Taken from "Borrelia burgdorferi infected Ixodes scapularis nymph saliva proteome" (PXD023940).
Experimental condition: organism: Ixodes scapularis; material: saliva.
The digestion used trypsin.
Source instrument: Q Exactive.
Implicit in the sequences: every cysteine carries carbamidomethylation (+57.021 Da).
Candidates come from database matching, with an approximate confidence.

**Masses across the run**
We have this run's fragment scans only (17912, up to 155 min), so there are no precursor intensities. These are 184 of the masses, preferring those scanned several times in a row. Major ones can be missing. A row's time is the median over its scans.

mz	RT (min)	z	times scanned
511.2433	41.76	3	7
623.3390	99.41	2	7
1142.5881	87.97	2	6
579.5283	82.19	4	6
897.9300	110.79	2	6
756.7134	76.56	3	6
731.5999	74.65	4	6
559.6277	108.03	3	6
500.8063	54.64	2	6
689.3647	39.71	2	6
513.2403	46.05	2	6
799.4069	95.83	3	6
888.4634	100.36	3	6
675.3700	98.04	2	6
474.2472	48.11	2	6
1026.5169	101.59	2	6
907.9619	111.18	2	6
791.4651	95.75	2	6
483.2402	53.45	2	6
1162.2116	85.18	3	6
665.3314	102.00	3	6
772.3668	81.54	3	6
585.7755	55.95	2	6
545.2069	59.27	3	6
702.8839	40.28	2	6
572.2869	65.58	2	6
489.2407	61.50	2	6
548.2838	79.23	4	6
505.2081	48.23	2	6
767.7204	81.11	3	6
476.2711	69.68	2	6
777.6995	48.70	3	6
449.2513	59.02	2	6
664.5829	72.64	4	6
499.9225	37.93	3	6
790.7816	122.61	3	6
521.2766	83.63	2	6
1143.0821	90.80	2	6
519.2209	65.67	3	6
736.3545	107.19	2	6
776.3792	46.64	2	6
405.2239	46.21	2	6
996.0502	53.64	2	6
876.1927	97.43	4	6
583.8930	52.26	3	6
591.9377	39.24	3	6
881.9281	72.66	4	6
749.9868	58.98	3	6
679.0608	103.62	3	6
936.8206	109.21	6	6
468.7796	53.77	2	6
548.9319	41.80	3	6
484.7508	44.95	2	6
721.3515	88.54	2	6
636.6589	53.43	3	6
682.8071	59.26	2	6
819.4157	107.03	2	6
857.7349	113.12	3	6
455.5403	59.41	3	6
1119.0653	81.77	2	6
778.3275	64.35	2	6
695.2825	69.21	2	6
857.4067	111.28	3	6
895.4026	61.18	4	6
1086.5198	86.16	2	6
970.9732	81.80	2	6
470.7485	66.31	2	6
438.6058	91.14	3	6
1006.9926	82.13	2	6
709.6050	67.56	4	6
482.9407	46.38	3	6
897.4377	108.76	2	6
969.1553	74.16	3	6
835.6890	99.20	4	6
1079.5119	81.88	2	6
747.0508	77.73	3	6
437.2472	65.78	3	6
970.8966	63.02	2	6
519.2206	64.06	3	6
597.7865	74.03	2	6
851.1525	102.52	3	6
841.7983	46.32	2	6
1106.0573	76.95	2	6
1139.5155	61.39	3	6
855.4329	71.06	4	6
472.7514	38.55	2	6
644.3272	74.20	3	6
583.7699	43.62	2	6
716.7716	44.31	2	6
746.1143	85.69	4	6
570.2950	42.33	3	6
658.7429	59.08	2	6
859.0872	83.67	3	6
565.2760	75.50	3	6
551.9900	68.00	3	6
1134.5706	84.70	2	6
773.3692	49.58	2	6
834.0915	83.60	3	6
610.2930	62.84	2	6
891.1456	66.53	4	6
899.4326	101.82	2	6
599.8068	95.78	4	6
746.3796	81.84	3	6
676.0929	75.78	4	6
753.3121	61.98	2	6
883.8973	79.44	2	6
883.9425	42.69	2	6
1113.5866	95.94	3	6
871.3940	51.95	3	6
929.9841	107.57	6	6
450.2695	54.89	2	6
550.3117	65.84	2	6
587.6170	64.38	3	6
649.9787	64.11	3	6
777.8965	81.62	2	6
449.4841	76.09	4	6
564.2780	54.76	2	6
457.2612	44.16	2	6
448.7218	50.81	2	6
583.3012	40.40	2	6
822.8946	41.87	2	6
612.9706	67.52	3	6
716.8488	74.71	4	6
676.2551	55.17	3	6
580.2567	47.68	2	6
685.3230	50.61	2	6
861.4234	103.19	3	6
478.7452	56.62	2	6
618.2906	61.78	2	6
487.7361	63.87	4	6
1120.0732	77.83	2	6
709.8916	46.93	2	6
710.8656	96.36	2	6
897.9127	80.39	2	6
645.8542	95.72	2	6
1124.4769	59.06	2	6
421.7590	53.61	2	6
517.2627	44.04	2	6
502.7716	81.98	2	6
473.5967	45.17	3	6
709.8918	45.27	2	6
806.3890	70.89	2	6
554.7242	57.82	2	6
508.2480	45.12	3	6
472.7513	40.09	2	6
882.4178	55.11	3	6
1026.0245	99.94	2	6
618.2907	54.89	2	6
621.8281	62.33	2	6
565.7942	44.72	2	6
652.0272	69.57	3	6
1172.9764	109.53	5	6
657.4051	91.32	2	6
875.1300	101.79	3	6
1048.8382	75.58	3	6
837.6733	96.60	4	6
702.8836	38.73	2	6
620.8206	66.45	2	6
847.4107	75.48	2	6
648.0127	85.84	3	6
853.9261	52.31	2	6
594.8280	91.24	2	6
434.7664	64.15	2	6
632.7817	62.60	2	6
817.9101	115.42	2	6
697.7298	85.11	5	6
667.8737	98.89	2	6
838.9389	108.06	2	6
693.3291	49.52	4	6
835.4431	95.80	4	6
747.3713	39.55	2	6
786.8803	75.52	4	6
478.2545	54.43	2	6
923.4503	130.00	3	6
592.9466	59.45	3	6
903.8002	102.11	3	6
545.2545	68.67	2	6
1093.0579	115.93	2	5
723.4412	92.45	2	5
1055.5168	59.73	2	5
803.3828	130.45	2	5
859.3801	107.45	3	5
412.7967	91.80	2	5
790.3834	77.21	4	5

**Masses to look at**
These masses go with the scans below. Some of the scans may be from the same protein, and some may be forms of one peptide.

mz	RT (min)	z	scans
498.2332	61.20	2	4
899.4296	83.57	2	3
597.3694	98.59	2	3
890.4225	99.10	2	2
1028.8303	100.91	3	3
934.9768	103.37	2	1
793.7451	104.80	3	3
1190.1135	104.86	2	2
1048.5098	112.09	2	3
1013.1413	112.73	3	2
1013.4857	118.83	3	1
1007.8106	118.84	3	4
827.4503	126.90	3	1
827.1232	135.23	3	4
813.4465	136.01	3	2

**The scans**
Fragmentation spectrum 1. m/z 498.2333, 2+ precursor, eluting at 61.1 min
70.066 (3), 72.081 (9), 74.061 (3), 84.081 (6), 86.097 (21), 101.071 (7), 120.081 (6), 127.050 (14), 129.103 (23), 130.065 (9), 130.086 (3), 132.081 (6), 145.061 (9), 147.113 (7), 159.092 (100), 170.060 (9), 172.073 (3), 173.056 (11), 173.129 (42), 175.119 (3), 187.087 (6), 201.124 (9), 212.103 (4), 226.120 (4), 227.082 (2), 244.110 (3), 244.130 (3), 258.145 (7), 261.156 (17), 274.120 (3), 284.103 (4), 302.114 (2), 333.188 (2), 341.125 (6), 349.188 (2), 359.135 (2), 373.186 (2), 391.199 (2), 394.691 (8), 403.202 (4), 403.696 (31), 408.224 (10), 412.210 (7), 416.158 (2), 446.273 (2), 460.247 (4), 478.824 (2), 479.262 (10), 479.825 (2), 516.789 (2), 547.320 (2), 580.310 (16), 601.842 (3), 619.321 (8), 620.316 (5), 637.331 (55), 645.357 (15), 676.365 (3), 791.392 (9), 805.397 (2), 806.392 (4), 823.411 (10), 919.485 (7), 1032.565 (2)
Peak identities: 147.113 y1 +K | 261.156 y2 +N | 408.224 y3 +F | 479.262 y4 +A | 580.310 y5 +T | 637.331 y6 +G | 823.411 y7 +W | 412.210 y7²⁺ | 173.056 b2 +GD | 359.135 b3 +W | 416.158 b4 +G | 129.103 y1-H2O | 130.086 y1-NH3 | 244.130 y2-NH3 | 391.199 y3-NH3 | 619.321 y6-H2O | 805.397 y7-H2O | 806.392 y7-NH3 | 403.202 y7-H2O²⁺ | 403.696 y7-NH3²⁺ | 341.125 b3-H2O | 145.061 a2 | 244.110 int. WG | 274.120 int. DW-CO | 302.114 int. DW | 74.061 imm T | 84.081 imm K-NH3 | 120.081 imm F | 159.092 imm W
Ranking:
1. GDWGTAFNK (prob. 99%)
From: Putative serine proteinase inhibitor (A0A4D5RGN0)

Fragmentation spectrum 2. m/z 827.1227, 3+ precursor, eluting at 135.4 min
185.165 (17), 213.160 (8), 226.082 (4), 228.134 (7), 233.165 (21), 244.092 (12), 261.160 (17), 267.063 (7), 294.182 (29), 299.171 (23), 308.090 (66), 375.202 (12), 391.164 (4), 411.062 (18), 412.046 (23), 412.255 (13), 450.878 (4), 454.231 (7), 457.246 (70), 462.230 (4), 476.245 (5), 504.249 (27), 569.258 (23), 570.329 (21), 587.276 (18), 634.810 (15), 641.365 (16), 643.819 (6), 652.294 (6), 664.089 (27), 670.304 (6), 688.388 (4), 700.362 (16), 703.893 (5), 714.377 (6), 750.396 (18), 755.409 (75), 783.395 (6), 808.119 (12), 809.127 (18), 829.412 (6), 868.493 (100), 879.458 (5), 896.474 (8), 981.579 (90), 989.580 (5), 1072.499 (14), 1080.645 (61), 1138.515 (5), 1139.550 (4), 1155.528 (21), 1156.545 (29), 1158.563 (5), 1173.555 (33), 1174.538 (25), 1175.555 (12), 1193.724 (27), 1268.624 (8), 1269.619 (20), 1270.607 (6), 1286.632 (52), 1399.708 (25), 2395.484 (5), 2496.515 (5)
Peak identities: 294.182 y2 +FK | 457.246 y3 +Y | 570.329 y4 +I | 641.365 y5 +A | 755.409 y6 +N | 868.493 y7 +L | 981.579 y8 +L | 1080.645 y9 +V | 1193.724 y10 +L | 261.160 b2 +LF | 375.202 b3 +N | 504.249 b4 +E | 714.377 b6 +PL | 829.412 b7 +D | 1072.499 b9 +QD | 1173.555 b10 +T | 1286.632 b11 +L | 1399.708 b12 +L | 1155.528 b10-H2O | 1268.624 b11-H2O | 1269.619 b11-NH3 | 233.165 a2 | 185.165 int. LV-CO | 213.160 int. LV | 226.082 int. NE-H2O | 228.134 int. LN | 244.092 int. NE | 299.171 int. LNA | 391.164 int. FNE | 412.255 int. LLNA | 454.231 int. NEPL | 569.258 int. PLDQD | 670.304 int. PLDQDT
Ranking:
1. LFNEPLDQDTLLVLLNAIYFK (prob. 99%)
From: Putative serine proteinase inhibitor (A0A4D5RGN0)

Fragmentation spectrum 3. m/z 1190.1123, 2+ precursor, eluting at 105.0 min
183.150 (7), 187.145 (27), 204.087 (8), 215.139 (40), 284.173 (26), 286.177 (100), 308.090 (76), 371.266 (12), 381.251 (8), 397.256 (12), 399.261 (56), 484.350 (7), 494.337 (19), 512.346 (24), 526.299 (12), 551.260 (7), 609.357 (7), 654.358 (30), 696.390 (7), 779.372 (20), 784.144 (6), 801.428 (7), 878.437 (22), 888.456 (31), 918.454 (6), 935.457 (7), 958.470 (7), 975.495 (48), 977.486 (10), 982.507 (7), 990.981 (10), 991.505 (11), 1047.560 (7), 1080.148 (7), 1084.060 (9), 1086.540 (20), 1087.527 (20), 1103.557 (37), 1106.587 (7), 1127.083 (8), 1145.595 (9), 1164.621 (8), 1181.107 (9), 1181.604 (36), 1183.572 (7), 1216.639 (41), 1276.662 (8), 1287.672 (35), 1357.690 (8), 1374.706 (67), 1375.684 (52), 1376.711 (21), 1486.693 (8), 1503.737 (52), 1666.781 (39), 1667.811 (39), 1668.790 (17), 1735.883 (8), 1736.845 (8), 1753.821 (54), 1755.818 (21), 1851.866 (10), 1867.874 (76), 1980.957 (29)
Peak identities: 284.173 y2 +HK | 397.256 y3 +L | 526.299 y4 +E | 654.358 y6 +GA | 801.428 y7 +F | 888.456 y8 +S | 975.495 y9 +S | 1103.557 y10 +Q | 1216.639 y11 +L | 1287.672 y12 +A | 1374.706 y13 +S | 1503.737 y14 +E | 1753.821 y16 +SY | 1867.874 y17 +N | 1980.957 y18 +L | 990.981 y18²⁺ | 215.139 b2 +TL | 286.177 b3 +A | 399.261 b4 +L | 512.346 b5 +L | 1276.662 b12 | 958.470 y9-NH3 | 1086.540 y10-NH3 | 1357.690 y13-NH3 | 381.251 b4-H2O | 494.337 b5-H2O | 609.357 b6-NH3 | 696.390 b7-NH3 | 1145.595 b11-H2O | 187.145 a2 | 371.266 a4 | 484.350 a5 | 1181.107 p-H2O²⁺ | 1181.604 p-NH3²⁺
Ranking:
1. TLALLNSYESALQSSFGAELHK (prob. 99%)
From: Putative serine proteinase inhibitor (A0A4D5RGN0)

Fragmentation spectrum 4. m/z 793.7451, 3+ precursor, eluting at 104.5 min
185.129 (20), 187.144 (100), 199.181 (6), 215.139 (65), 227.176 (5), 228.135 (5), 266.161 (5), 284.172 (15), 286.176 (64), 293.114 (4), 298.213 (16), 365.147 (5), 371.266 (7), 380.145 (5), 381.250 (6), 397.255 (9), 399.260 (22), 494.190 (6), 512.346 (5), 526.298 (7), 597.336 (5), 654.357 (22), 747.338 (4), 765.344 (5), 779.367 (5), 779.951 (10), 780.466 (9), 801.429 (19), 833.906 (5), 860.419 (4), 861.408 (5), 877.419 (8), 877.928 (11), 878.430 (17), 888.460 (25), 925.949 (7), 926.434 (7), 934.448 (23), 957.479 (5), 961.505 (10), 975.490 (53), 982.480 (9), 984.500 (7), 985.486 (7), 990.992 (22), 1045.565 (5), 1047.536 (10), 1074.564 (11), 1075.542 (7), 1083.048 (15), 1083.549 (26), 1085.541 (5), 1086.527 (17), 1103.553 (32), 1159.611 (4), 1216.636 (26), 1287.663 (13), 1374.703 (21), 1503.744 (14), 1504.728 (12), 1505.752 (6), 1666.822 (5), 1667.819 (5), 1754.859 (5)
Same neutral mass as scan 3, in a different charge state and at about the same time. Shared peaks include scan 3's y8, y9, y10, y11, y12, y13, y14 and y18²⁺.
Peak identities: 284.172 y2 +HK | 397.255 y3 +L | 526.298 y4 +E | 597.336 y5 +A | 654.357 y6 +G | 801.429 y7 +F | 888.460 y8 +S | 975.490 y9 +S | 1103.553 y10 +Q | 1216.636 y11 +L | 1287.663 y12 +A | 1374.703 y13 +S | 1503.744 y14 +E | 1666.822 y15 +Y | 833.906 y15²⁺ | 877.419 y16²⁺ +S | 934.448 y17²⁺ +N | 990.992 y18²⁺ +L | 1047.536 y19²⁺ +L | 1083.048 y20²⁺ +A | 215.139 b2 +TL | 286.176 b3 +A | 399.260 b4 +L | 512.346 b5 +L | 266.161 y2-H2O | 957.479 y9-H2O | 1085.541 y10-H2O | 1086.527 y10-NH3 | 982.480 y18-NH3²⁺ | 381.250 b4-H2O | 1074.564 b10-H2O | 1075.542 b10-NH3 | 187.144 a2 | 371.266 a4 | 185.129 int. LA | 199.181 int. LL-CO | 227.176 int. LL | 228.135 int. LN | 293.114 int. YE | 298.213 int. LAL | 365.147 int. NSY | 380.145 int. SYE | 494.190 int. NSYE | 877.928 y16²⁺ isotope | 878.430 y16²⁺ 2nd isotope | 1083.549 y20²⁺ isotope | 1667.819 y15 isotope
Ranking:
1. TLALLNSYESALQSSFGAELHK (prob. 99%)
From: Putative serine proteinase inhibitor (A0A4D5RGN0)

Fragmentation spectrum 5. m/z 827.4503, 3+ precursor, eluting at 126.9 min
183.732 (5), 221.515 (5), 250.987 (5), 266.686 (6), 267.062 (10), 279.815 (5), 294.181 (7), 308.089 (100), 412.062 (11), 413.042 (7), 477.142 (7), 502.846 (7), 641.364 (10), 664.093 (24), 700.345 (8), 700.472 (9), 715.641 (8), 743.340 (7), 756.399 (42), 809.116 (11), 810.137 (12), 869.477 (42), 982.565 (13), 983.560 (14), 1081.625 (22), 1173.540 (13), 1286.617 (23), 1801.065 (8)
Against scan 2, the neutral mass is about 0.98 Da heavier. Recurring here: that scan's b10, b11, y2 and y5. Moved by the same mass: that scan's y6 to 756.399, y7 to 869.477, y8 to 982.565, y9 to 1081.625.
Peak identities: 294.181 y2 +FK | 641.364 y5 +AIY | 756.399 y6 +N[+0.9840] | 869.477 y7 +L | 982.565 y8 +L | 1081.625 y9 +V | 1173.540 b10 | 1286.617 b11 +L | 983.560 y8 isotope
Ranking:
1. LFNEPLDQDTLLVLLN[+0.9840]AIYFK (prob. 90%)
From: Putative serine proteinase inhibitor (A0A4D5RGN0)

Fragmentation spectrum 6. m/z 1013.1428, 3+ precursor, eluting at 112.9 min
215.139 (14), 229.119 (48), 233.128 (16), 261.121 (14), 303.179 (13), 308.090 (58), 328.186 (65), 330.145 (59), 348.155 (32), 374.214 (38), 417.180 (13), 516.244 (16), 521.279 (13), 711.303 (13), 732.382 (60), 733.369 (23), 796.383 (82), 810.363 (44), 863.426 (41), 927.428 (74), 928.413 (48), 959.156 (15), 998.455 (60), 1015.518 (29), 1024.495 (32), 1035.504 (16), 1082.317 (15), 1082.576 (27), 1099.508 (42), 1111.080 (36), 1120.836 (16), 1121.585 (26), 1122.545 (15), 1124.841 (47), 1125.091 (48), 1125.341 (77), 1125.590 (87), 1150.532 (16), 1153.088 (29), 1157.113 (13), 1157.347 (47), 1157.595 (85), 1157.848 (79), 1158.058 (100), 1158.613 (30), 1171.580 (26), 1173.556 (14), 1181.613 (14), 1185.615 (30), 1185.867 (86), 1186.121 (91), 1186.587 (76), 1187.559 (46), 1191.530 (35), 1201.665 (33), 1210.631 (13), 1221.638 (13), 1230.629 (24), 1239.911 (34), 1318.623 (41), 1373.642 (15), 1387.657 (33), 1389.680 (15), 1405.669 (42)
Peak identities: 303.179 y3 +GAR | 374.214 y4 +A | 521.279 y5 +F | 796.383 y8 +GM[+15.9949]A | 927.428 y9 +M | 998.455 y10 +A | 1099.508 y11 +T | 215.139 b2 +TL | 1024.495 b10 | 1171.580 b11 +F | 1318.623 b12 +F | 1405.669 b13 +S | 732.382 y8-CH4SO | 863.426 y9-CH4SO | 1035.504 y11-CH4SO | 1122.545 y12-CH4SO | 1387.657 b13-H2O | 330.145 int. SPY-H2O | 348.155 int. SPY
Ranking:
1. TLPSGPEENVFFSPYSVSTAMGM[+15.9949]AFAGAR (prob. 90%)
From: Putative serine proteinase inhibitor (A0A4D5RGN0)

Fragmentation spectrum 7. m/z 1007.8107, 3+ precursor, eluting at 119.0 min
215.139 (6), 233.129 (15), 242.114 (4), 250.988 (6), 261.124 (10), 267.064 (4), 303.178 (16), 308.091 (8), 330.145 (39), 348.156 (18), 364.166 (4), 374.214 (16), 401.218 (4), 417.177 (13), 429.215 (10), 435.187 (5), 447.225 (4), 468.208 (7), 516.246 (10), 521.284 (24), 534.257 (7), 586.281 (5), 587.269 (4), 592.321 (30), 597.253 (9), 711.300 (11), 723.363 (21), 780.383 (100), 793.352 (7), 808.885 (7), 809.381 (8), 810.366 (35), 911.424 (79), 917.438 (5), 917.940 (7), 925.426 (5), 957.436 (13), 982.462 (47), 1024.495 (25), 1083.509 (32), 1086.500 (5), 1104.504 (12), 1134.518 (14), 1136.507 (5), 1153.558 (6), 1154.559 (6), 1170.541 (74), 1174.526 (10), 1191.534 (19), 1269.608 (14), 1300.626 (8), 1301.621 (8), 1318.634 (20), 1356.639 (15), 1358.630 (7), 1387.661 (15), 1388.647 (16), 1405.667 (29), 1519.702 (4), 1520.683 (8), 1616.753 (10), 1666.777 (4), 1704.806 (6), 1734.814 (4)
Compared with scan 6, this peptide measures about 16.00 Da lighter. Shared peaks include that scan's b2, b10, b12, b13, y3, y4 and y5. Shifted by that mass: that scan's y8 to 780.383, y9 to 911.424, y10 to 982.462, y11 to 1083.509.
Peak identities: 303.178 y3 +GAR | 374.214 y4 +A | 521.284 y5 +F | 592.321 y6 +A | 723.363 y7 +M | 780.383 y8 +G | 911.424 y9 +M | 982.462 y10 +A | 1083.509 y11 +T | 1170.541 y12 +S | 1269.608 y13 +V | 1356.639 y14 +S | 1519.702 y15 +Y | 1616.753 y16 +P | 808.885 y16²⁺ | 215.139 b2 +TL | 925.426 b9 | 1024.495 b10 +V | 1318.634 b12 +FF | 1405.667 b13 +S | 1153.558 b11-H2O | 1300.626 b12-H2O | 1387.661 b13-H2O | 1388.647 b13-NH3 | 1734.814 b16-H2O | 233.129 int. PY-CO | 242.114 int. PSG | 261.124 int. PY | 330.145 int. SPY-H2O | 348.156 int. SPY | 435.187 int. SPYS | 447.225 int. PYSV | 468.208 int. PSGPE | 534.257 int. PYSVS | 597.253 int. PSGPEE | 809.381 y16²⁺ isotope | 1154.559 b11-H2O isotope | 1301.621 b12-H2O isotope
Ranking:
1. TLPSGPEENVFFSPYSVSTAMGMAFAGAR (prob. 99%)
From: Putative serine proteinase inhibitor (A0A4D5RGN0)

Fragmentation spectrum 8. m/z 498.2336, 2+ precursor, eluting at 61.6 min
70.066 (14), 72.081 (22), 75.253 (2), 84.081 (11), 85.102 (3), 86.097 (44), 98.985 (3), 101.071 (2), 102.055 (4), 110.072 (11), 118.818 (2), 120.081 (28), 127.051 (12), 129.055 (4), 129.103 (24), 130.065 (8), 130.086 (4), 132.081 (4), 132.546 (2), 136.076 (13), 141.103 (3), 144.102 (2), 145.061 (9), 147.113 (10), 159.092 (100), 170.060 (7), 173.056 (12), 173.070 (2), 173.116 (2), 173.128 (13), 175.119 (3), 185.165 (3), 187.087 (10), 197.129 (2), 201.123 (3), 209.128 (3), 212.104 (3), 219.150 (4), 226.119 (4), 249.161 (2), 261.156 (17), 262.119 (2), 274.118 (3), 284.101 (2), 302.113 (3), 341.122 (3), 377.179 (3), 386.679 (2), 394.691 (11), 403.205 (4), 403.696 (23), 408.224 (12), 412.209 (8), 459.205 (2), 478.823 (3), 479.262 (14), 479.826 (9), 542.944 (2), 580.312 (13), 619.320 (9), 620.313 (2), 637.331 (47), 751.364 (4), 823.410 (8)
The same precursor as scan 1. Shared peaks include that scan's y1, y2, y3, y4, y5, y6, y7 and y7²⁺.
Peak identities: 147.113 y1 +K | 261.156 y2 +N | 408.224 y3 +F | 479.262 y4 +A | 580.312 y5 +T | 637.331 y6 +G | 823.410 y7 +W | 412.209 y7²⁺ | 173.056 b2 +GD | 129.103 y1-H2O | 130.086 y1-NH3 | 619.320 y6-H2O | 403.205 y7-H2O²⁺ | 403.696 y7-NH3²⁺ | 341.122 b3-H2O | 145.061 a2 | 262.119 int. FN | 274.118 int. DW-CO | 302.113 int. DW | 84.081 imm K-NH3 | 120.081 imm F | 159.092 imm W
Ranking:
1. GDWGTAFNK (prob. 99%)
From: Putative serine proteinase inhibitor (A0A4D5RGN0)

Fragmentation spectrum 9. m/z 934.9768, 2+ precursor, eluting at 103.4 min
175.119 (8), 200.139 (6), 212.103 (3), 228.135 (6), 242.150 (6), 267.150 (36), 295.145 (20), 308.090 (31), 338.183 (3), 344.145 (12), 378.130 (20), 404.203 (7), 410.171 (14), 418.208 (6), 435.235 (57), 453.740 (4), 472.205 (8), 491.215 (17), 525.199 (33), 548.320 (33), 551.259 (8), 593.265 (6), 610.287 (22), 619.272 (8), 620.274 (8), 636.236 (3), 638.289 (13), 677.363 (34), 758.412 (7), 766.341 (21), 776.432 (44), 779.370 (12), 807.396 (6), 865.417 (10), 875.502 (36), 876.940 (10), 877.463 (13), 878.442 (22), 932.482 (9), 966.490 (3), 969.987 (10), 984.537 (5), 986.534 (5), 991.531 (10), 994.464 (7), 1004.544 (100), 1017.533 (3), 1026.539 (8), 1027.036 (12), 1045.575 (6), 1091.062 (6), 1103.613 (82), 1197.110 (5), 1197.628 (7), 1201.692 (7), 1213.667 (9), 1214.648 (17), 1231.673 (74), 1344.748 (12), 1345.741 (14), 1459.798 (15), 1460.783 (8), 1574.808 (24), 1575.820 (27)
Peak identities: 175.119 y1 +R | 338.183 y2 +Y | 435.235 y3 +P | 548.320 y4 +L | 677.363 y5 +E | 776.432 y6 +V | 875.502 y7 +V | 1004.544 y8 +E | 1103.613 y9 +V | 1231.673 y10 +Q | 1344.748 y11 +L | 1574.808 y13 +DD | 295.145 b2 +FF | 410.171 b3 +D | 525.199 b4 +D | 638.289 b5 +L | 766.341 b6 +Q | 865.417 b7 +V | 418.208 y3-NH3 | 986.534 y8-H2O | 1213.667 y10-H2O | 1214.648 y10-NH3 | 620.274 b5-H2O | 267.150 a2 | 610.287 a5 | 200.139 int. QV-CO | 228.135 int. QV | 242.150 int. LQ | 344.145 int. DDL | 378.130 int. FDD | 472.205 int. DDLQ | 491.215 int. FDDL | 1345.741 y11 isotope | 1575.820 y13 isotope
Ranking:
1. FFDDLQVEVVELPYR (prob. 99%)
From: Putative serine proteinase inhibitor (A0A4D5RGN0) (or a close relative)

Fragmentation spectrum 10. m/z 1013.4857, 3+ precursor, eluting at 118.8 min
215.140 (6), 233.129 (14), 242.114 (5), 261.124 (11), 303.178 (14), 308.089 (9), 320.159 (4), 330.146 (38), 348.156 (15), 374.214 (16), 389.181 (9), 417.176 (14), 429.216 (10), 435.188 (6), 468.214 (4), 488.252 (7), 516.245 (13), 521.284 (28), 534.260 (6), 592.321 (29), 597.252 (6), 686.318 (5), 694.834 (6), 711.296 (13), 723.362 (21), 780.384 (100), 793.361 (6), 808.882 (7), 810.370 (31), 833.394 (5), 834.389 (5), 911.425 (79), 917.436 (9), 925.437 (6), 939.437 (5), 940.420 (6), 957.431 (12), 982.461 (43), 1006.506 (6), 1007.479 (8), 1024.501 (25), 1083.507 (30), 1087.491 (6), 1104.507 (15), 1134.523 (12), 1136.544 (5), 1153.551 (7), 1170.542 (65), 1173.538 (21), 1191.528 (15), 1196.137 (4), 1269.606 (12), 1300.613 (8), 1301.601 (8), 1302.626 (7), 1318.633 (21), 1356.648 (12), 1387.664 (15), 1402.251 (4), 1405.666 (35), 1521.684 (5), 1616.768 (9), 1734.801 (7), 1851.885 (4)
Peak identities: 303.178 y3 +GAR | 374.214 y4 +A | 521.284 y5 +F | 592.321 y6 +A | 723.362 y7 +M | 780.384 y8 +G | 911.425 y9 +M | 982.461 y10 +A | 1083.507 y11 +T | 1170.542 y12 +S | 1269.606 y13 +V | 1356.648 y14 +S | 215.140 b2 +TL | 1024.501 b10 | 1318.633 b12 +FF | 1405.666 b13 +S | 1153.551 b11-H2O | 1300.613 b12-H2O | 1301.601 b12-NH3 | 1387.664 b13-H2O | 242.114 int. PSG | 330.146 int. FSP[+15.9949]-H2O | 348.156 int. FSP[+15.9949] | 597.252 int. PSGPEE
Ranking:
1. TLPSGPEENVFFSP[+15.9949]YSVSTAMGMAFAGAR picked at isotope +1 (prob. 90%)
From: Putative serine proteinase inhibitor (A0A4D5RGN0)

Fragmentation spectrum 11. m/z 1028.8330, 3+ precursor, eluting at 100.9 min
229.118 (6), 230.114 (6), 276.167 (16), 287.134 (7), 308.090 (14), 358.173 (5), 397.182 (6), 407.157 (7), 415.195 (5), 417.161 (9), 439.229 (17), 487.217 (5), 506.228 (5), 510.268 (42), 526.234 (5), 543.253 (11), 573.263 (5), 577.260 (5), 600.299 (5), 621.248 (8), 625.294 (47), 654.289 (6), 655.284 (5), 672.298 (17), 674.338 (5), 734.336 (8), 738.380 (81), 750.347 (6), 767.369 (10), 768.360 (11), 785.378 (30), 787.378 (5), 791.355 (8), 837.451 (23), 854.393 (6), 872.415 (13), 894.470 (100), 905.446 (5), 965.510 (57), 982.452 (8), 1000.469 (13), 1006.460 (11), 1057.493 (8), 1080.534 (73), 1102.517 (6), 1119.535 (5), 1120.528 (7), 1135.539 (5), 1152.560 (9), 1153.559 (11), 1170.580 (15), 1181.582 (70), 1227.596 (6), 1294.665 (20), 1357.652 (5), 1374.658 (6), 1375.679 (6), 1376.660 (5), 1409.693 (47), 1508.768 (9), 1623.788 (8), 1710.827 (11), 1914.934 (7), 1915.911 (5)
Peak identities: 276.167 y2 +TR | 439.229 y3 +Y | 510.268 y4 +A | 625.294 y5 +D | 738.380 y6 +L | 837.451 y7 +V | 894.470 y8 +G | 965.510 y9 +A | 1080.534 y10 +D | 1181.582 y11 +T | 1294.665 y12 +L | 1409.693 y13 +D | 1508.768 y14 +V | 1623.788 y15 +D | 1710.827 y16 +S | 1914.934 y18 +GF | 287.134 b3 +GQT | 415.195 b4 +Q | 543.253 b5 +Q | 672.298 b6 +E | 785.378 b7 +L | 872.415 b8 +S | 1000.469 b9 +Q | 1057.493 b10 +G | 1170.580 b11 +L | 1227.596 b12 +G | 1374.658 b13 +F | 397.182 b4-H2O | 526.234 b5-NH3 | 654.289 b6-H2O | 767.369 b7-H2O | 768.360 b7-NH3 | 854.393 b8-H2O | 982.452 b9-H2O | 1152.560 b11-H2O | 1153.559 b11-NH3 | 1357.652 b13-NH3 | 229.118 int. DL | 230.114 int. QT | 358.173 int. QTQ | 407.157 int. GFSD | 417.161 int. SDVD | 487.217 int. TQQE
Ranking:
1. GQTQQELSQGLGFSDVDLTDAGVLDAYTR (prob. 99%)
From: a variant or close relative of Putative serine proteinase inhibitor (A0A4D5RGN0)

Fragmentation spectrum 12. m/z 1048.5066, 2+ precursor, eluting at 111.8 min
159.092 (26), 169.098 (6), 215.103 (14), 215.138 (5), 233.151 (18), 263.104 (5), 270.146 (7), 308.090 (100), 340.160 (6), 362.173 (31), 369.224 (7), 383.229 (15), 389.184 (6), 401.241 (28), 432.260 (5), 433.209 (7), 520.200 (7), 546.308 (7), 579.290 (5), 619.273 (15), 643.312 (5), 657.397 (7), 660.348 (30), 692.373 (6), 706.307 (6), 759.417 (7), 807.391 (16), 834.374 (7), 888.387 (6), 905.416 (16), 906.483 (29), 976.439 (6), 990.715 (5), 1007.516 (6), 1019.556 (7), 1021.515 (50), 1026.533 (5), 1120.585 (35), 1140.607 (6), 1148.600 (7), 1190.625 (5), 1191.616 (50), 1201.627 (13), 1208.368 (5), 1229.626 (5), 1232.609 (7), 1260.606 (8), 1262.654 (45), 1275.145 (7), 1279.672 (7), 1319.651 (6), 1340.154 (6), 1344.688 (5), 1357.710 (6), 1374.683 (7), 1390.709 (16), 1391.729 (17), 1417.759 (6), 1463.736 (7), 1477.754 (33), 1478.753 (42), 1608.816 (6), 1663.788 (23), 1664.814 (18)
Peak identities: 432.260 y3 +WVK | 546.308 y4 +N | 660.348 y5 +N | 759.417 y6 +V | 906.483 y7 +F | 1021.515 y8 +D | 1120.585 y9 +V | 1191.616 y10 +A | 1262.654 y11 +A | 1390.709 y12 +Q | 1477.754 y13 +S | 1663.788 y15 +GE | 215.103 b2 +VD | 362.173 b3 +F | 433.209 b4 +A | 619.273 b6 +GE | 706.307 b7 +S | 834.374 b8 +Q | 905.416 b9 +A | 976.439 b10 +A | 643.312 y5-NH3 | 888.387 b9-NH3 | 263.104 int. DF | 159.092 imm W | 1478.753 y13 isotope
Ranking:
1. VDFAGESQAAVDFVNNWVK (prob. 99%)
From: a variant or close relative of Putative serine proteinase inhibitor (A0A4D5RGN0)

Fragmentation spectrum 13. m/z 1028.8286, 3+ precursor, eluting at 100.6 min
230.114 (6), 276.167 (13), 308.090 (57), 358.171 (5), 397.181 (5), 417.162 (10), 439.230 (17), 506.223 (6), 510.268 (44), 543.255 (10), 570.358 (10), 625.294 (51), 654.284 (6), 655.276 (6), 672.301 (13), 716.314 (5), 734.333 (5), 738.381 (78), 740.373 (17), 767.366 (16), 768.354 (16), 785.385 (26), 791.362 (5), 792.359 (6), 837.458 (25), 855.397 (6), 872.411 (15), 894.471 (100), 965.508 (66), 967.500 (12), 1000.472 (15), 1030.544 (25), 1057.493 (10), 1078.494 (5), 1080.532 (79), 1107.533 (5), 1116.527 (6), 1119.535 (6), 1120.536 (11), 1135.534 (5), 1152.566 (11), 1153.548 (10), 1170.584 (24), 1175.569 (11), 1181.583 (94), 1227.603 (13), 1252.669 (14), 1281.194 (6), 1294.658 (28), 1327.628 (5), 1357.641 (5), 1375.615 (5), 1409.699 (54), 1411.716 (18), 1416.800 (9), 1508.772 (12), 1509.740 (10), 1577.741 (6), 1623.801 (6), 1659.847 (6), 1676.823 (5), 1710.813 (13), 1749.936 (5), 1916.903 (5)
Same precursor as scan 11 and at about the same time. The peaks in common include that scan's y9, y10, y11, y12, y13, y14, y15 and y16.
Peak identities: 276.167 y2 +TR | 439.230 y3 +Y | 510.268 y4 +A | 625.294 y5 +D | 738.381 y6 +L | 837.458 y7 +V | 894.471 y8 +G | 965.508 y9 +A | 1080.532 y10 +D | 1181.583 y11 +T | 1294.658 y12 +L | 1409.699 y13 +D | 1508.772 y14 +V | 1623.801 y15 +D | 1710.813 y16 +S | 543.255 b5 | 672.301 b6 +E | 785.385 b7 +L | 872.411 b8 +S | 1000.472 b9 +Q | 1057.493 b10 +G | 1170.584 b11 +L | 1227.603 b12 +G | 397.181 b4-H2O | 654.284 b6-H2O | 655.276 b6-NH3 | 767.366 b7-H2O | 768.354 b7-NH3 | 855.397 b8-NH3 | 1152.566 b11-H2O | 1153.548 b11-NH3 | 1357.641 b13-NH3 | 230.114 int. QT | 358.171 int. QTQ | 417.162 int. SDVD
Ranking:
1. GQTQQELSQGLGFSDVDLTDAGVLDAYTR (prob. 99%)
From: a variant or close relative of Putative serine proteinase inhibitor (A0A4D5RGN0)

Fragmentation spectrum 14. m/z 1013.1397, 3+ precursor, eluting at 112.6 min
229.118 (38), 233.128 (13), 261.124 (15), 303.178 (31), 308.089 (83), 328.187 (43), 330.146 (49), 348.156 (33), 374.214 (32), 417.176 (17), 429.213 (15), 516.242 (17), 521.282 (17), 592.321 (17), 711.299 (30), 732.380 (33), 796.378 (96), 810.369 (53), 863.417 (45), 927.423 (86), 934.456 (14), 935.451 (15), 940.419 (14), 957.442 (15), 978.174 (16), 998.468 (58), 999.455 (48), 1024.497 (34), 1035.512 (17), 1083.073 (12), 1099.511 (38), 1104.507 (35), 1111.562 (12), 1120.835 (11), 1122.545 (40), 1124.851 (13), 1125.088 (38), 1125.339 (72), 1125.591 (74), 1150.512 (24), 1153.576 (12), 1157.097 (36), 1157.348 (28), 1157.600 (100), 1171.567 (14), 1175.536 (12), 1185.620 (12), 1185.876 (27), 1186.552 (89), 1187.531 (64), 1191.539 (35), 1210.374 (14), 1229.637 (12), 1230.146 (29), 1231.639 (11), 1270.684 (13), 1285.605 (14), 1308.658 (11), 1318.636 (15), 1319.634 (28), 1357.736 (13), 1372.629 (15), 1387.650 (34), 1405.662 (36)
Same precursor as scan 6 and at about the same time. Shared peaks include scan 6's b13, y3, y4, y5, y8, y9, y10 and y11.
Peak identities: 303.178 y3 +GAR | 374.214 y4 +A | 521.282 y5 +F | 592.321 y6 +A | 796.378 y8 +GM[+15.9949] | 927.423 y9 +M | 998.468 y10 +A | 1099.511 y11 +T | 1186.552 y12 +S | 1285.605 y13 +V | 1372.629 y14 +S | 1024.497 b10 | 1171.567 b11 +F | 1318.636 b12 +F | 1405.662 b13 +S | 732.380 y8-CH4SO | 863.417 y9-CH4SO | 934.456 y10-CH4SO | 1035.512 y11-CH4SO | 1122.545 y12-CH4SO | 1387.650 b13-H2O | 330.146 int. SPY-H2O | 348.156 int. SPY
Ranking:
1. TLPSGPEENVFFSPYSVSTAMGM[+15.9949]AFAGAR (prob. 99%)
From: Putative serine proteinase inhibitor (A0A4D5RGN0)

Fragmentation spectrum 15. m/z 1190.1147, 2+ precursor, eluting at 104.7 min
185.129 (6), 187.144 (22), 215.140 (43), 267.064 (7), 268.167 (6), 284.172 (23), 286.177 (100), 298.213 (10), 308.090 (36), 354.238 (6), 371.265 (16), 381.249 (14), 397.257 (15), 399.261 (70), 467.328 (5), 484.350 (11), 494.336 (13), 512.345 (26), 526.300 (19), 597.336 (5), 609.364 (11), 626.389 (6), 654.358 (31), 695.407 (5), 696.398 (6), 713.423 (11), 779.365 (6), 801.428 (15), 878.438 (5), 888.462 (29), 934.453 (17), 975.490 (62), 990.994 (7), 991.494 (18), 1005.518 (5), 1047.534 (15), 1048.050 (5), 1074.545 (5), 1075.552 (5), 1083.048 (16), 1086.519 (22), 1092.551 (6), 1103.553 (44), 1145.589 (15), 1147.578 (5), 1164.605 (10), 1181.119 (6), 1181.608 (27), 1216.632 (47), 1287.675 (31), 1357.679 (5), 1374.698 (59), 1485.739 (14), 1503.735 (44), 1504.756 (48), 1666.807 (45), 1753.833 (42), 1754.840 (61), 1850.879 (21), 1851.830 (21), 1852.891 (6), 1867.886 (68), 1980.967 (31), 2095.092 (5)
Same neutral mass as scan 4, in a different charge state and at about the same time. Shared peaks include scan 4's y12, y13, y14, y15, y17²⁺, y18²⁺, y19²⁺ and y20²⁺.
Peak identities: 284.172 y2 +HK | 397.257 y3 +L | 526.300 y4 +E | 597.336 y5 +A | 654.358 y6 +G | 801.428 y7 +F | 888.462 y8 +S | 975.490 y9 +S | 1103.553 y10 +Q | 1216.632 y11 +L | 1287.675 y12 +A | 1374.698 y13 +S | 1503.735 y14 +E | 1666.807 y15 +Y | 1753.833 y16 +S | 1867.886 y17 +N | 934.453 y17²⁺ | 1980.967 y18 +L | 990.994 y18²⁺ | 1047.534 y19²⁺ +L | 1083.048 y20²⁺ +A | 215.140 b2 +TL | 286.177 b3 +A | 399.261 b4 +L | 512.345 b5 +L | 626.389 b6 +N | 713.423 b7 +S | 1005.518 b9 +YE | 1092.551 b10 +S | 1086.519 y10-NH3 | 1357.679 y13-NH3 | 1485.739 y14-H2O | 1850.879 y17-NH3 | 268.167 b3-H2O | 381.249 b4-H2O | 494.336 b5-H2O | 609.364 b6-NH3 | 695.407 b7-H2O | 696.398 b7-NH3 | 1074.545 b10-H2O | 1145.589 b11-H2O | 187.144 a2 | 371.265 a4 | 484.350 a5 | 1181.119 p-H2O²⁺ | 1181.608 p-NH3²⁺ | 185.129 int. LA | 298.213 int. LAL | 1075.552 b10-H2O isotope | 1754.840 y16 isotope
Ranking:
1. TLALLNSYESALQSSFGAELHK (prob. 99%)
From: Putative serine proteinase inhibitor (A0A4D5RGN0)

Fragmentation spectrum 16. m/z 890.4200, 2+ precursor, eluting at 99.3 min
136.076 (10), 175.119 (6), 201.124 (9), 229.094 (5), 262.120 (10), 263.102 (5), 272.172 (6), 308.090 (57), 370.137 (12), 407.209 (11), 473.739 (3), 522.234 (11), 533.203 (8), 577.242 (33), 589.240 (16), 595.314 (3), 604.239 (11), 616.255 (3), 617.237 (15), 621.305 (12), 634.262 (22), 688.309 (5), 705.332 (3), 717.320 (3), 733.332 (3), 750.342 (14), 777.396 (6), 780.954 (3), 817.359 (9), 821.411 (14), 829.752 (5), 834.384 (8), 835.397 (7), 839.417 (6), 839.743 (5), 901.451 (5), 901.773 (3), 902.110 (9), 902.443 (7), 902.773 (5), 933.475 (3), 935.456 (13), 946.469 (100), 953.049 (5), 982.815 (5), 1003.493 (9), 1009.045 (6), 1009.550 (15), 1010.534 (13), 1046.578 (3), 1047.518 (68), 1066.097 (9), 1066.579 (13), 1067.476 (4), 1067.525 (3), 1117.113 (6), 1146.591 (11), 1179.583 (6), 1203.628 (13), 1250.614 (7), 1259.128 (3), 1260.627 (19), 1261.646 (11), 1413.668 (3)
Peak identities: 175.119 y1 +R | 407.209 y3 +TM | 522.234 y4 +D | 621.305 y5 +V | 750.342 y6 +E | 946.469 y8 +PV | 473.739 y8²⁺ | 1047.518 y9 +T | 1146.591 y10 +V | 1260.627 y12 +GG | 577.242 b5 | 634.262 b6 +G | 733.332 b7 +V | 834.384 b8 +T | 616.255 b6-H2O | 617.237 b6-NH3 | 817.359 b8-NH3 | 201.124 int. VT | 229.094 int. NGG | 262.120 int. FN
Ranking:
1. [-17.0265]-QFFNGGVTPVEVDTMR (prob. 99%)
From: a variant or close relative of Putative serine proteinase inhibitor (A0A4D5RGN0)

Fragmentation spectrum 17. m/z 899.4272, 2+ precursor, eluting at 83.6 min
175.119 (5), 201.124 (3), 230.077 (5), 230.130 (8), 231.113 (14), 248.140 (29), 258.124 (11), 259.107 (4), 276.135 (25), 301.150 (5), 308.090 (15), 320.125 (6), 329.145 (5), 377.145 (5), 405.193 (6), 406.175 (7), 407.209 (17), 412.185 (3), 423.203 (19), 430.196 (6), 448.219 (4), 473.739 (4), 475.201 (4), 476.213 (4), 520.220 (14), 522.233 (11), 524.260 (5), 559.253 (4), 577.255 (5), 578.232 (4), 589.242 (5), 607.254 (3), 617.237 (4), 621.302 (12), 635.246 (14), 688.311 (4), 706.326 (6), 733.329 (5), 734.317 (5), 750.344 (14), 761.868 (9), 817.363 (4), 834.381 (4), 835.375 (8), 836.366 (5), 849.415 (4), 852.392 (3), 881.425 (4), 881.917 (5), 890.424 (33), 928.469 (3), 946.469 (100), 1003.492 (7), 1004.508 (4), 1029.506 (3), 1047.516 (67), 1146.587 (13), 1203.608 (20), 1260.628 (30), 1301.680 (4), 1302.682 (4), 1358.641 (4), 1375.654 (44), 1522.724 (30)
Compared with scan 16, the neutral mass is about 18.01 Da heavier. Shared peaks include that scan's y4, y5, y6, y8, y8²⁺, y9, y10 and y12. Moved by the same mass: scan 16's b8 to 852.392.
Peak identities: 175.119 y1 +R | 407.209 y3 +TM | 522.233 y4 +D | 621.302 y5 +V | 750.344 y6 +E | 849.415 y7 +V | 946.469 y8 +P | 473.739 y8²⁺ | 1047.516 y9 +T | 524.260 y9²⁺ | 1146.587 y10 +V | 1203.608 y11 +G | 1260.628 y12 +G | 1375.654 y13 +N[+0.9840] | 1522.724 y14 +F | 761.868 y14²⁺ | 276.135 b2 +QF | 423.203 b3 +F | 852.392 b8 | 1029.506 y9-H2O | 1358.641 y13-NH3 | 258.124 b2-H2O | 259.107 b2-NH3 | 405.193 b3-H2O | 406.175 b3-NH3 | 520.220 b4-H2O | 635.246 b6-NH3 | 733.329 b7-H2O | 734.317 b7-NH3 | 834.381 b8-H2O | 248.140 a2 | 890.424 p-H2O²⁺ | 201.124 int. VT | 230.077 int. N[+0.9840]GG | 320.125 int. FN[+0.9840]G | 329.145 int. N[+0.9840]GGV | 377.145 int. FN[+0.9840]GG
Ranking:
1. QFFN[+0.9840]GGVTPVEVDTMR (prob. 99%)
From: a variant or close relative of Putative serine proteinase inhibitor (A0A4D5RGN0)

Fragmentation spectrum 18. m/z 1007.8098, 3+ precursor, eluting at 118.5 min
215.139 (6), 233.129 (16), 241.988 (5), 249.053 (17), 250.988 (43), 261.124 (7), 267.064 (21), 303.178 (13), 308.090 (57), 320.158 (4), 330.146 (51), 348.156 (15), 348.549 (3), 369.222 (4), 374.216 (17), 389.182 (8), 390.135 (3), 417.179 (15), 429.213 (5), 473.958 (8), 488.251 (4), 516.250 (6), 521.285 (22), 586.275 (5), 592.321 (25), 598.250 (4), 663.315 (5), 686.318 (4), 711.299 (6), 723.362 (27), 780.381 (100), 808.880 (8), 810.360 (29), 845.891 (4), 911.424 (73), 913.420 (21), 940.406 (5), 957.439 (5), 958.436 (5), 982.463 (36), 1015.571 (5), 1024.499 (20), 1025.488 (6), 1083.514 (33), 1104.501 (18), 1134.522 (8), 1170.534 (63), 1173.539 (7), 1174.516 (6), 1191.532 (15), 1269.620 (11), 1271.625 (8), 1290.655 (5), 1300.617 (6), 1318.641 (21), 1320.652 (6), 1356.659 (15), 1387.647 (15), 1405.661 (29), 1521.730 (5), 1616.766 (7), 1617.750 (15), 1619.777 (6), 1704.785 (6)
The same precursor as scan 7. The peaks in common include scan 7's y9, y10, y11, y12, y13, y14, y16 and y16²⁺.
Peak identities: 303.178 y3 +GAR | 374.216 y4 +A | 521.285 y5 +F | 592.321 y6 +A | 723.362 y7 +M | 780.381 y8 +G | 911.424 y9 +M | 982.463 y10 +A | 1083.514 y11 +T | 1170.534 y12 +S | 1269.620 y13 +V | 1356.659 y14 +S | 1616.766 y16 +PY | 808.880 y16²⁺ | 215.139 b2 +TL | 1024.499 b10 | 1318.641 b12 +FF | 1405.661 b13 +S | 1300.617 b12-H2O | 1387.647 b13-H2O | 233.129 int. PY-CO | 261.124 int. PY | 330.146 int. SPY-H2O | 348.156 int. SPY
Ranking:
1. TLPSGPEENVFFSPYSVSTAMGMAFAGAR (prob. 99%)
From: Putative serine proteinase inhibitor (A0A4D5RGN0)

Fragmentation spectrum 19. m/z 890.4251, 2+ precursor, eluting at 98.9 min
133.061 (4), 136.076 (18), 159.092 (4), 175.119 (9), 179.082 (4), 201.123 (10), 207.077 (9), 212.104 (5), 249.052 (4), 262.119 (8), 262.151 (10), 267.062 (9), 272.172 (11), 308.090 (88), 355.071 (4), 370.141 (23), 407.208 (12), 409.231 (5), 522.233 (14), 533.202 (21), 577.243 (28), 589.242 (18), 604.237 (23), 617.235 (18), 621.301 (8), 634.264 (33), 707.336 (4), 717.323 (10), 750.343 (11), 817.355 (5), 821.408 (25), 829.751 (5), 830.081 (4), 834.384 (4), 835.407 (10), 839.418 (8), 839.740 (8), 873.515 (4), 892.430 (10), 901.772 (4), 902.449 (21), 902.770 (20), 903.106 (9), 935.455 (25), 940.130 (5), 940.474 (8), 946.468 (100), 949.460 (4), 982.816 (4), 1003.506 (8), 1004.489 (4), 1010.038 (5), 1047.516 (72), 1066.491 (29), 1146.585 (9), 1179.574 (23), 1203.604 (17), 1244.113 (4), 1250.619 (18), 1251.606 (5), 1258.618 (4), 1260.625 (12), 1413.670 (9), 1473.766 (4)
Same precursor as scan 16 and at about the same time. The peaks in common include scan 16's y3, y4, y5, y6, y8, y9, y10 and y12.
Peak identities: 175.119 y1 +R | 407.208 y3 +TM | 522.233 y4 +D | 621.301 y5 +V | 750.343 y6 +E | 946.468 y8 +PV | 1047.516 y9 +T | 1146.585 y10 +V | 1203.604 y11 +G | 1260.625 y12 +G | 577.243 b5 | 634.264 b6 +G | 834.384 b8 +VT | 1258.618 b12 | 617.235 b6-NH3 | 817.355 b8-NH3
Ranking:
1. [-17.0265]-QFFNGGVTPVEVDTMR (prob. 99%)
From: a variant or close relative of Putative serine proteinase inhibitor (A0A4D5RGN0)

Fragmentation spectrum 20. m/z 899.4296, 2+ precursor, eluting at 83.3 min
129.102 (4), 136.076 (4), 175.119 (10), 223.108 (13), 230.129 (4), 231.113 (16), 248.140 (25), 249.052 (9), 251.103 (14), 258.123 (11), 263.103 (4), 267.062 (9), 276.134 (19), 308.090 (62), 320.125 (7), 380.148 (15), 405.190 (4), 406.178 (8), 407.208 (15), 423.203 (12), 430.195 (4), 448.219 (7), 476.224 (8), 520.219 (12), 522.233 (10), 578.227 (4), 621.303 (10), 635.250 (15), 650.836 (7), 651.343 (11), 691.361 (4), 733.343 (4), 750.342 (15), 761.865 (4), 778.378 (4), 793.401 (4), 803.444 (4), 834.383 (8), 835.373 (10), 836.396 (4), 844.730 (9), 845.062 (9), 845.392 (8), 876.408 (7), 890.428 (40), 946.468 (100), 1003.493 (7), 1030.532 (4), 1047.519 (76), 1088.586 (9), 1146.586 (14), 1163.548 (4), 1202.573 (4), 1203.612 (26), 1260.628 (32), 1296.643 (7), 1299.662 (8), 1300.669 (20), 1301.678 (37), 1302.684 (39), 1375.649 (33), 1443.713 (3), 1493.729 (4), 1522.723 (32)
The same precursor as scan 17 and at about the same time. Shared peaks include scan 17's y8, y9, y10, y11, y12, y13, y14 and y14²⁺.
Peak identities: 175.119 y1 +R | 407.208 y3 +TM | 522.233 y4 +D | 621.303 y5 +V | 750.342 y6 +E | 946.468 y8 +PV | 1047.519 y9 +T | 1146.586 y10 +V | 1203.612 y11 +G | 1260.628 y12 +G | 1375.649 y13 +N[+0.9840] | 1522.723 y14 +F | 761.865 y14²⁺ | 276.134 b2 +QF | 423.203 b3 +F | 258.123 b2-H2O | 405.190 b3-H2O | 406.178 b3-NH3 | 520.219 b4-H2O | 578.227 b5-NH3 | 635.250 b6-NH3 | 834.383 b8-H2O | 248.140 a2 | 890.428 p-H2O²⁺ | 263.103 int. FN[+0.9840] | 320.125 int. FN[+0.9840]G
Ranking:
1. QFFN[+0.9840]GGVTPVEVDTMR (prob. 90%)
From: a variant or close relative of Putative serine proteinase inhibitor (A0A4D5RGN0)

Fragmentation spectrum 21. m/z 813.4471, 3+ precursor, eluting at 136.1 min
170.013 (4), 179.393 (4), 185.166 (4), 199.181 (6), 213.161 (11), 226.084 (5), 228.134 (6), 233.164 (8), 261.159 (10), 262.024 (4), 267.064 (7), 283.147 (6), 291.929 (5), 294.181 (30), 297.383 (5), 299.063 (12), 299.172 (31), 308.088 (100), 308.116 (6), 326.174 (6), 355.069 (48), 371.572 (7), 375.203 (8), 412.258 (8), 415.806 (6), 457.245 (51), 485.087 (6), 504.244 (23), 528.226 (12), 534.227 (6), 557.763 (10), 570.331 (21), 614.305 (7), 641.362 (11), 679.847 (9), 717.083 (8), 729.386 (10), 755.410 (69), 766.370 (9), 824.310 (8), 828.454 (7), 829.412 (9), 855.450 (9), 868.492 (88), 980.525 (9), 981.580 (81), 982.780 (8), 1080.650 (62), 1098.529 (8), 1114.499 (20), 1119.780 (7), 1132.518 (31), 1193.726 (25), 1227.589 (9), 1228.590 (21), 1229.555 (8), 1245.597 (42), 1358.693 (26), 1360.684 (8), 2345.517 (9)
Peak identities: 294.181 y2 +FK | 457.245 y3 +Y | 570.331 y4 +I | 641.362 y5 +A | 755.410 y6 +N | 868.492 y7 +L | 981.580 y8 +L | 1080.650 y9 +V | 1193.726 y10 +L | 261.159 b2 +LF | 375.203 b3 +N | 504.244 b4 +E | 829.412 b7 +PLD | 1132.518 b10 +SDT | 1245.597 b11 +L | 1358.693 b12 +L | 1114.499 b10-H2O | 1227.589 b11-H2O | 1228.590 b11-NH3 | 233.164 a2 | 185.166 int. LV-CO | 213.161 int. LV | 228.134 int. LN | 299.172 int. LNA | 326.174 int. PLD | 412.258 int. LLNA
Ranking:
1. LFNEPLDSDTLLVLLNAIYFK (prob. 99%)
From: a variant or close relative of Putative serine proteinase inhibitor (A0A4D5RGN0)

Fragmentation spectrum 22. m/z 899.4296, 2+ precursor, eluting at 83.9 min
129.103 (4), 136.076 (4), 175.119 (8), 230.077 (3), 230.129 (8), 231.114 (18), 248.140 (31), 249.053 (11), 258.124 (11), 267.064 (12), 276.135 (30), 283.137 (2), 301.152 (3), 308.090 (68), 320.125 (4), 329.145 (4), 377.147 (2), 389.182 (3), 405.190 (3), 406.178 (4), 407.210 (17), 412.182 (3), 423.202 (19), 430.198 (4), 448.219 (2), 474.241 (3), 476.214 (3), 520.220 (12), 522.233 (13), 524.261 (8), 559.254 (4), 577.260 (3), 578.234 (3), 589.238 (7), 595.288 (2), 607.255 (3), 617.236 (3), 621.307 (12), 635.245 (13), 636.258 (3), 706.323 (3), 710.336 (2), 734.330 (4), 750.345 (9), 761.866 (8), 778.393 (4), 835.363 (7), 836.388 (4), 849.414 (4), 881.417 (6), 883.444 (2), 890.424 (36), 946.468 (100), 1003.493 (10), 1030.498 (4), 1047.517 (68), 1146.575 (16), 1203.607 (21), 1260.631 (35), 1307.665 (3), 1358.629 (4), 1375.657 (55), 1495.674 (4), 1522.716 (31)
Same precursor as scan 20. Shared peaks include that scan's y8, y9, y10, y11, y12, y13, y14 and y14²⁺.
Peak identities: 175.119 y1 +R | 407.210 y3 +TM | 522.233 y4 +D | 621.307 y5 +V | 750.345 y6 +E | 849.414 y7 +V | 946.468 y8 +P | 1047.517 y9 +T | 524.261 y9²⁺ | 1146.575 y10 +V | 1203.607 y11 +G | 1260.631 y12 +G | 1375.657 y13 +N[+0.9840] | 1522.716 y14 +F | 761.866 y14²⁺ | 276.135 b2 +QF | 423.202 b3 +F | 1358.629 y13-NH3 | 258.124 b2-H2O | 405.190 b3-H2O | 406.178 b3-NH3 | 520.220 b4-H2O | 635.245 b6-NH3 | 835.363 b8-NH3 | 1030.498 b10-H2O | 248.140 a2 | 890.424 p-H2O²⁺ | 230.077 int. N[+0.9840]GG | 320.125 int. FN[+0.9840]G | 329.145 int. N[+0.9840]GGV | 377.147 int. FN[+0.9840]GG
Ranking:
1. QFFN[+0.9840]GGVTPVEVDTMR (prob. 90%)
From: a variant or close relative of Putative serine proteinase inhibitor (A0A4D5RGN0)

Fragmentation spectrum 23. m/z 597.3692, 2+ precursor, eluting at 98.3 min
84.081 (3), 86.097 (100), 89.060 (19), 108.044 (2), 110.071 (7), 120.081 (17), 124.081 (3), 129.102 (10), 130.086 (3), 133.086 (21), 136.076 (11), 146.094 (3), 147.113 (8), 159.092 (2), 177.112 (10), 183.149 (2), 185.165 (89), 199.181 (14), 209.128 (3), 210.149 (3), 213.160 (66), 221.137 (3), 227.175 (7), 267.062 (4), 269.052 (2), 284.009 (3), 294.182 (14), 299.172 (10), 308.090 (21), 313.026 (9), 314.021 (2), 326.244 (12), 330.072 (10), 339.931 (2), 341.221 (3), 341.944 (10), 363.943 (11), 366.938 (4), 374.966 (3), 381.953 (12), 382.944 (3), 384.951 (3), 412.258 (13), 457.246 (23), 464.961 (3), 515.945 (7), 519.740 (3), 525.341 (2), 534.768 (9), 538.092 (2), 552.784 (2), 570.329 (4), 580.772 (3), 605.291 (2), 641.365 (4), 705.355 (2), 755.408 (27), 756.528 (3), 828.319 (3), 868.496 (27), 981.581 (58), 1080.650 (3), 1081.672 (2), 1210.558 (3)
Against scan 21, the neutral mass is about 1244.60 Da lighter. The peaks in common include that scan's y2, y3, y4, y5, y6, y7, y8 and y9.
Peak identities: 147.113 y1 +K | 294.182 y2 +F | 457.246 y3 +Y | 570.329 y4 +I | 641.365 y5 +A | 755.408 y6 +N | 868.496 y7 +L | 981.581 y8 +L | 1080.650 y9 +V | 213.160 b2 +LV | 326.244 b3 +L | 129.102 y1-H2O | 130.086 y1-NH3 | 185.165 a2 | 199.181 int. LL-CO | 227.175 int. LL | 299.172 int. LNA | 341.221 int. LLN | 412.258 int. LLNA | 84.081 imm K-NH3 | 86.097 imm L/I | 120.081 imm F | 136.076 imm Y
Ranking:
1. LVLLNAIYFK (prob. 99%)
From: Putative serine proteinase inhibitor (A0A4D5RGN0)

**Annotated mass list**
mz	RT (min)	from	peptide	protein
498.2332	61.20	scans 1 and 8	GDWGTAFNK	Putative serine proteinase inhibitor (A0A4D5RGN0)
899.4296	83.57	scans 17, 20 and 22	QFFN[+0.9840]GGVTPVEVDTMR	a variant or close relative of Putative serine proteinase inhibitor (A0A4D5RGN0)
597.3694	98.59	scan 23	LVLLNAIYFK	Putative serine proteinase inhibitor (A0A4D5RGN0)
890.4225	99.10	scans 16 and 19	[-17.0265]-QFFNGGVTPVEVDTMR	a variant or close relative of Putative serine proteinase inhibitor (A0A4D5RGN0)
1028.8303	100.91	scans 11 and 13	GQTQQELSQGLGFSDVDLTDAGVLDAYTR	a variant or close relative of Putative serine proteinase inhibitor (A0A4D5RGN0)
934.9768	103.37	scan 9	FFDDLQVEVVELPYR	Putative serine proteinase inhibitor (A0A4D5RGN0) (or a close relative)
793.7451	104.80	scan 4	TLALLNSYESALQSSFGAELHK	Putative serine proteinase inhibitor (A0A4D5RGN0)
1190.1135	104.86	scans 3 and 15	TLALLNSYESALQSSFGAELHK	Putative serine proteinase inhibitor (A0A4D5RGN0)
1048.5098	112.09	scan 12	VDFAGESQAAVDFVNNWVK	a variant or close relative of Putative serine proteinase inhibitor (A0A4D5RGN0)
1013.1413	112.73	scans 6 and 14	TLPSGPEENVFFSPYSVSTAMGM[+15.9949]AFAGAR	Putative serine proteinase inhibitor (A0A4D5RGN0)
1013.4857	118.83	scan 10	TLPSGPEENVFFSP[+15.9949]YSVSTAMGMAFAGAR picked at isotope +1	Putative serine proteinase inhibitor (A0A4D5RGN0)
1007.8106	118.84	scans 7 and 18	TLPSGPEENVFFSPYSVSTAMGMAFAGAR	Putative serine proteinase inhibitor (A0A4D5RGN0)
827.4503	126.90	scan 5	LFNEPLDQDTLLVLLN[+0.9840]AIYFK	Putative serine proteinase inhibitor (A0A4D5RGN0)
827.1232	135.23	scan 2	LFNEPLDQDTLLVLLNAIYFK	Putative serine proteinase inhibitor (A0A4D5RGN0)
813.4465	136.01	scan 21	LFNEPLDSDTLLVLLNAIYFK	a variant or close relative of Putative serine proteinase inhibitor (A0A4D5RGN0)

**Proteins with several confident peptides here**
- Scans 1, 2, 3, 4, 5, 6, 7, 8, 9, 10, 11, 12, 13, 14, 15, 16, 17, 18, 19, 20, 21, 22 and 23: 10 peptides of Putative serine proteinase inhibitor (A0A4D5RGN0) or of its close relatives.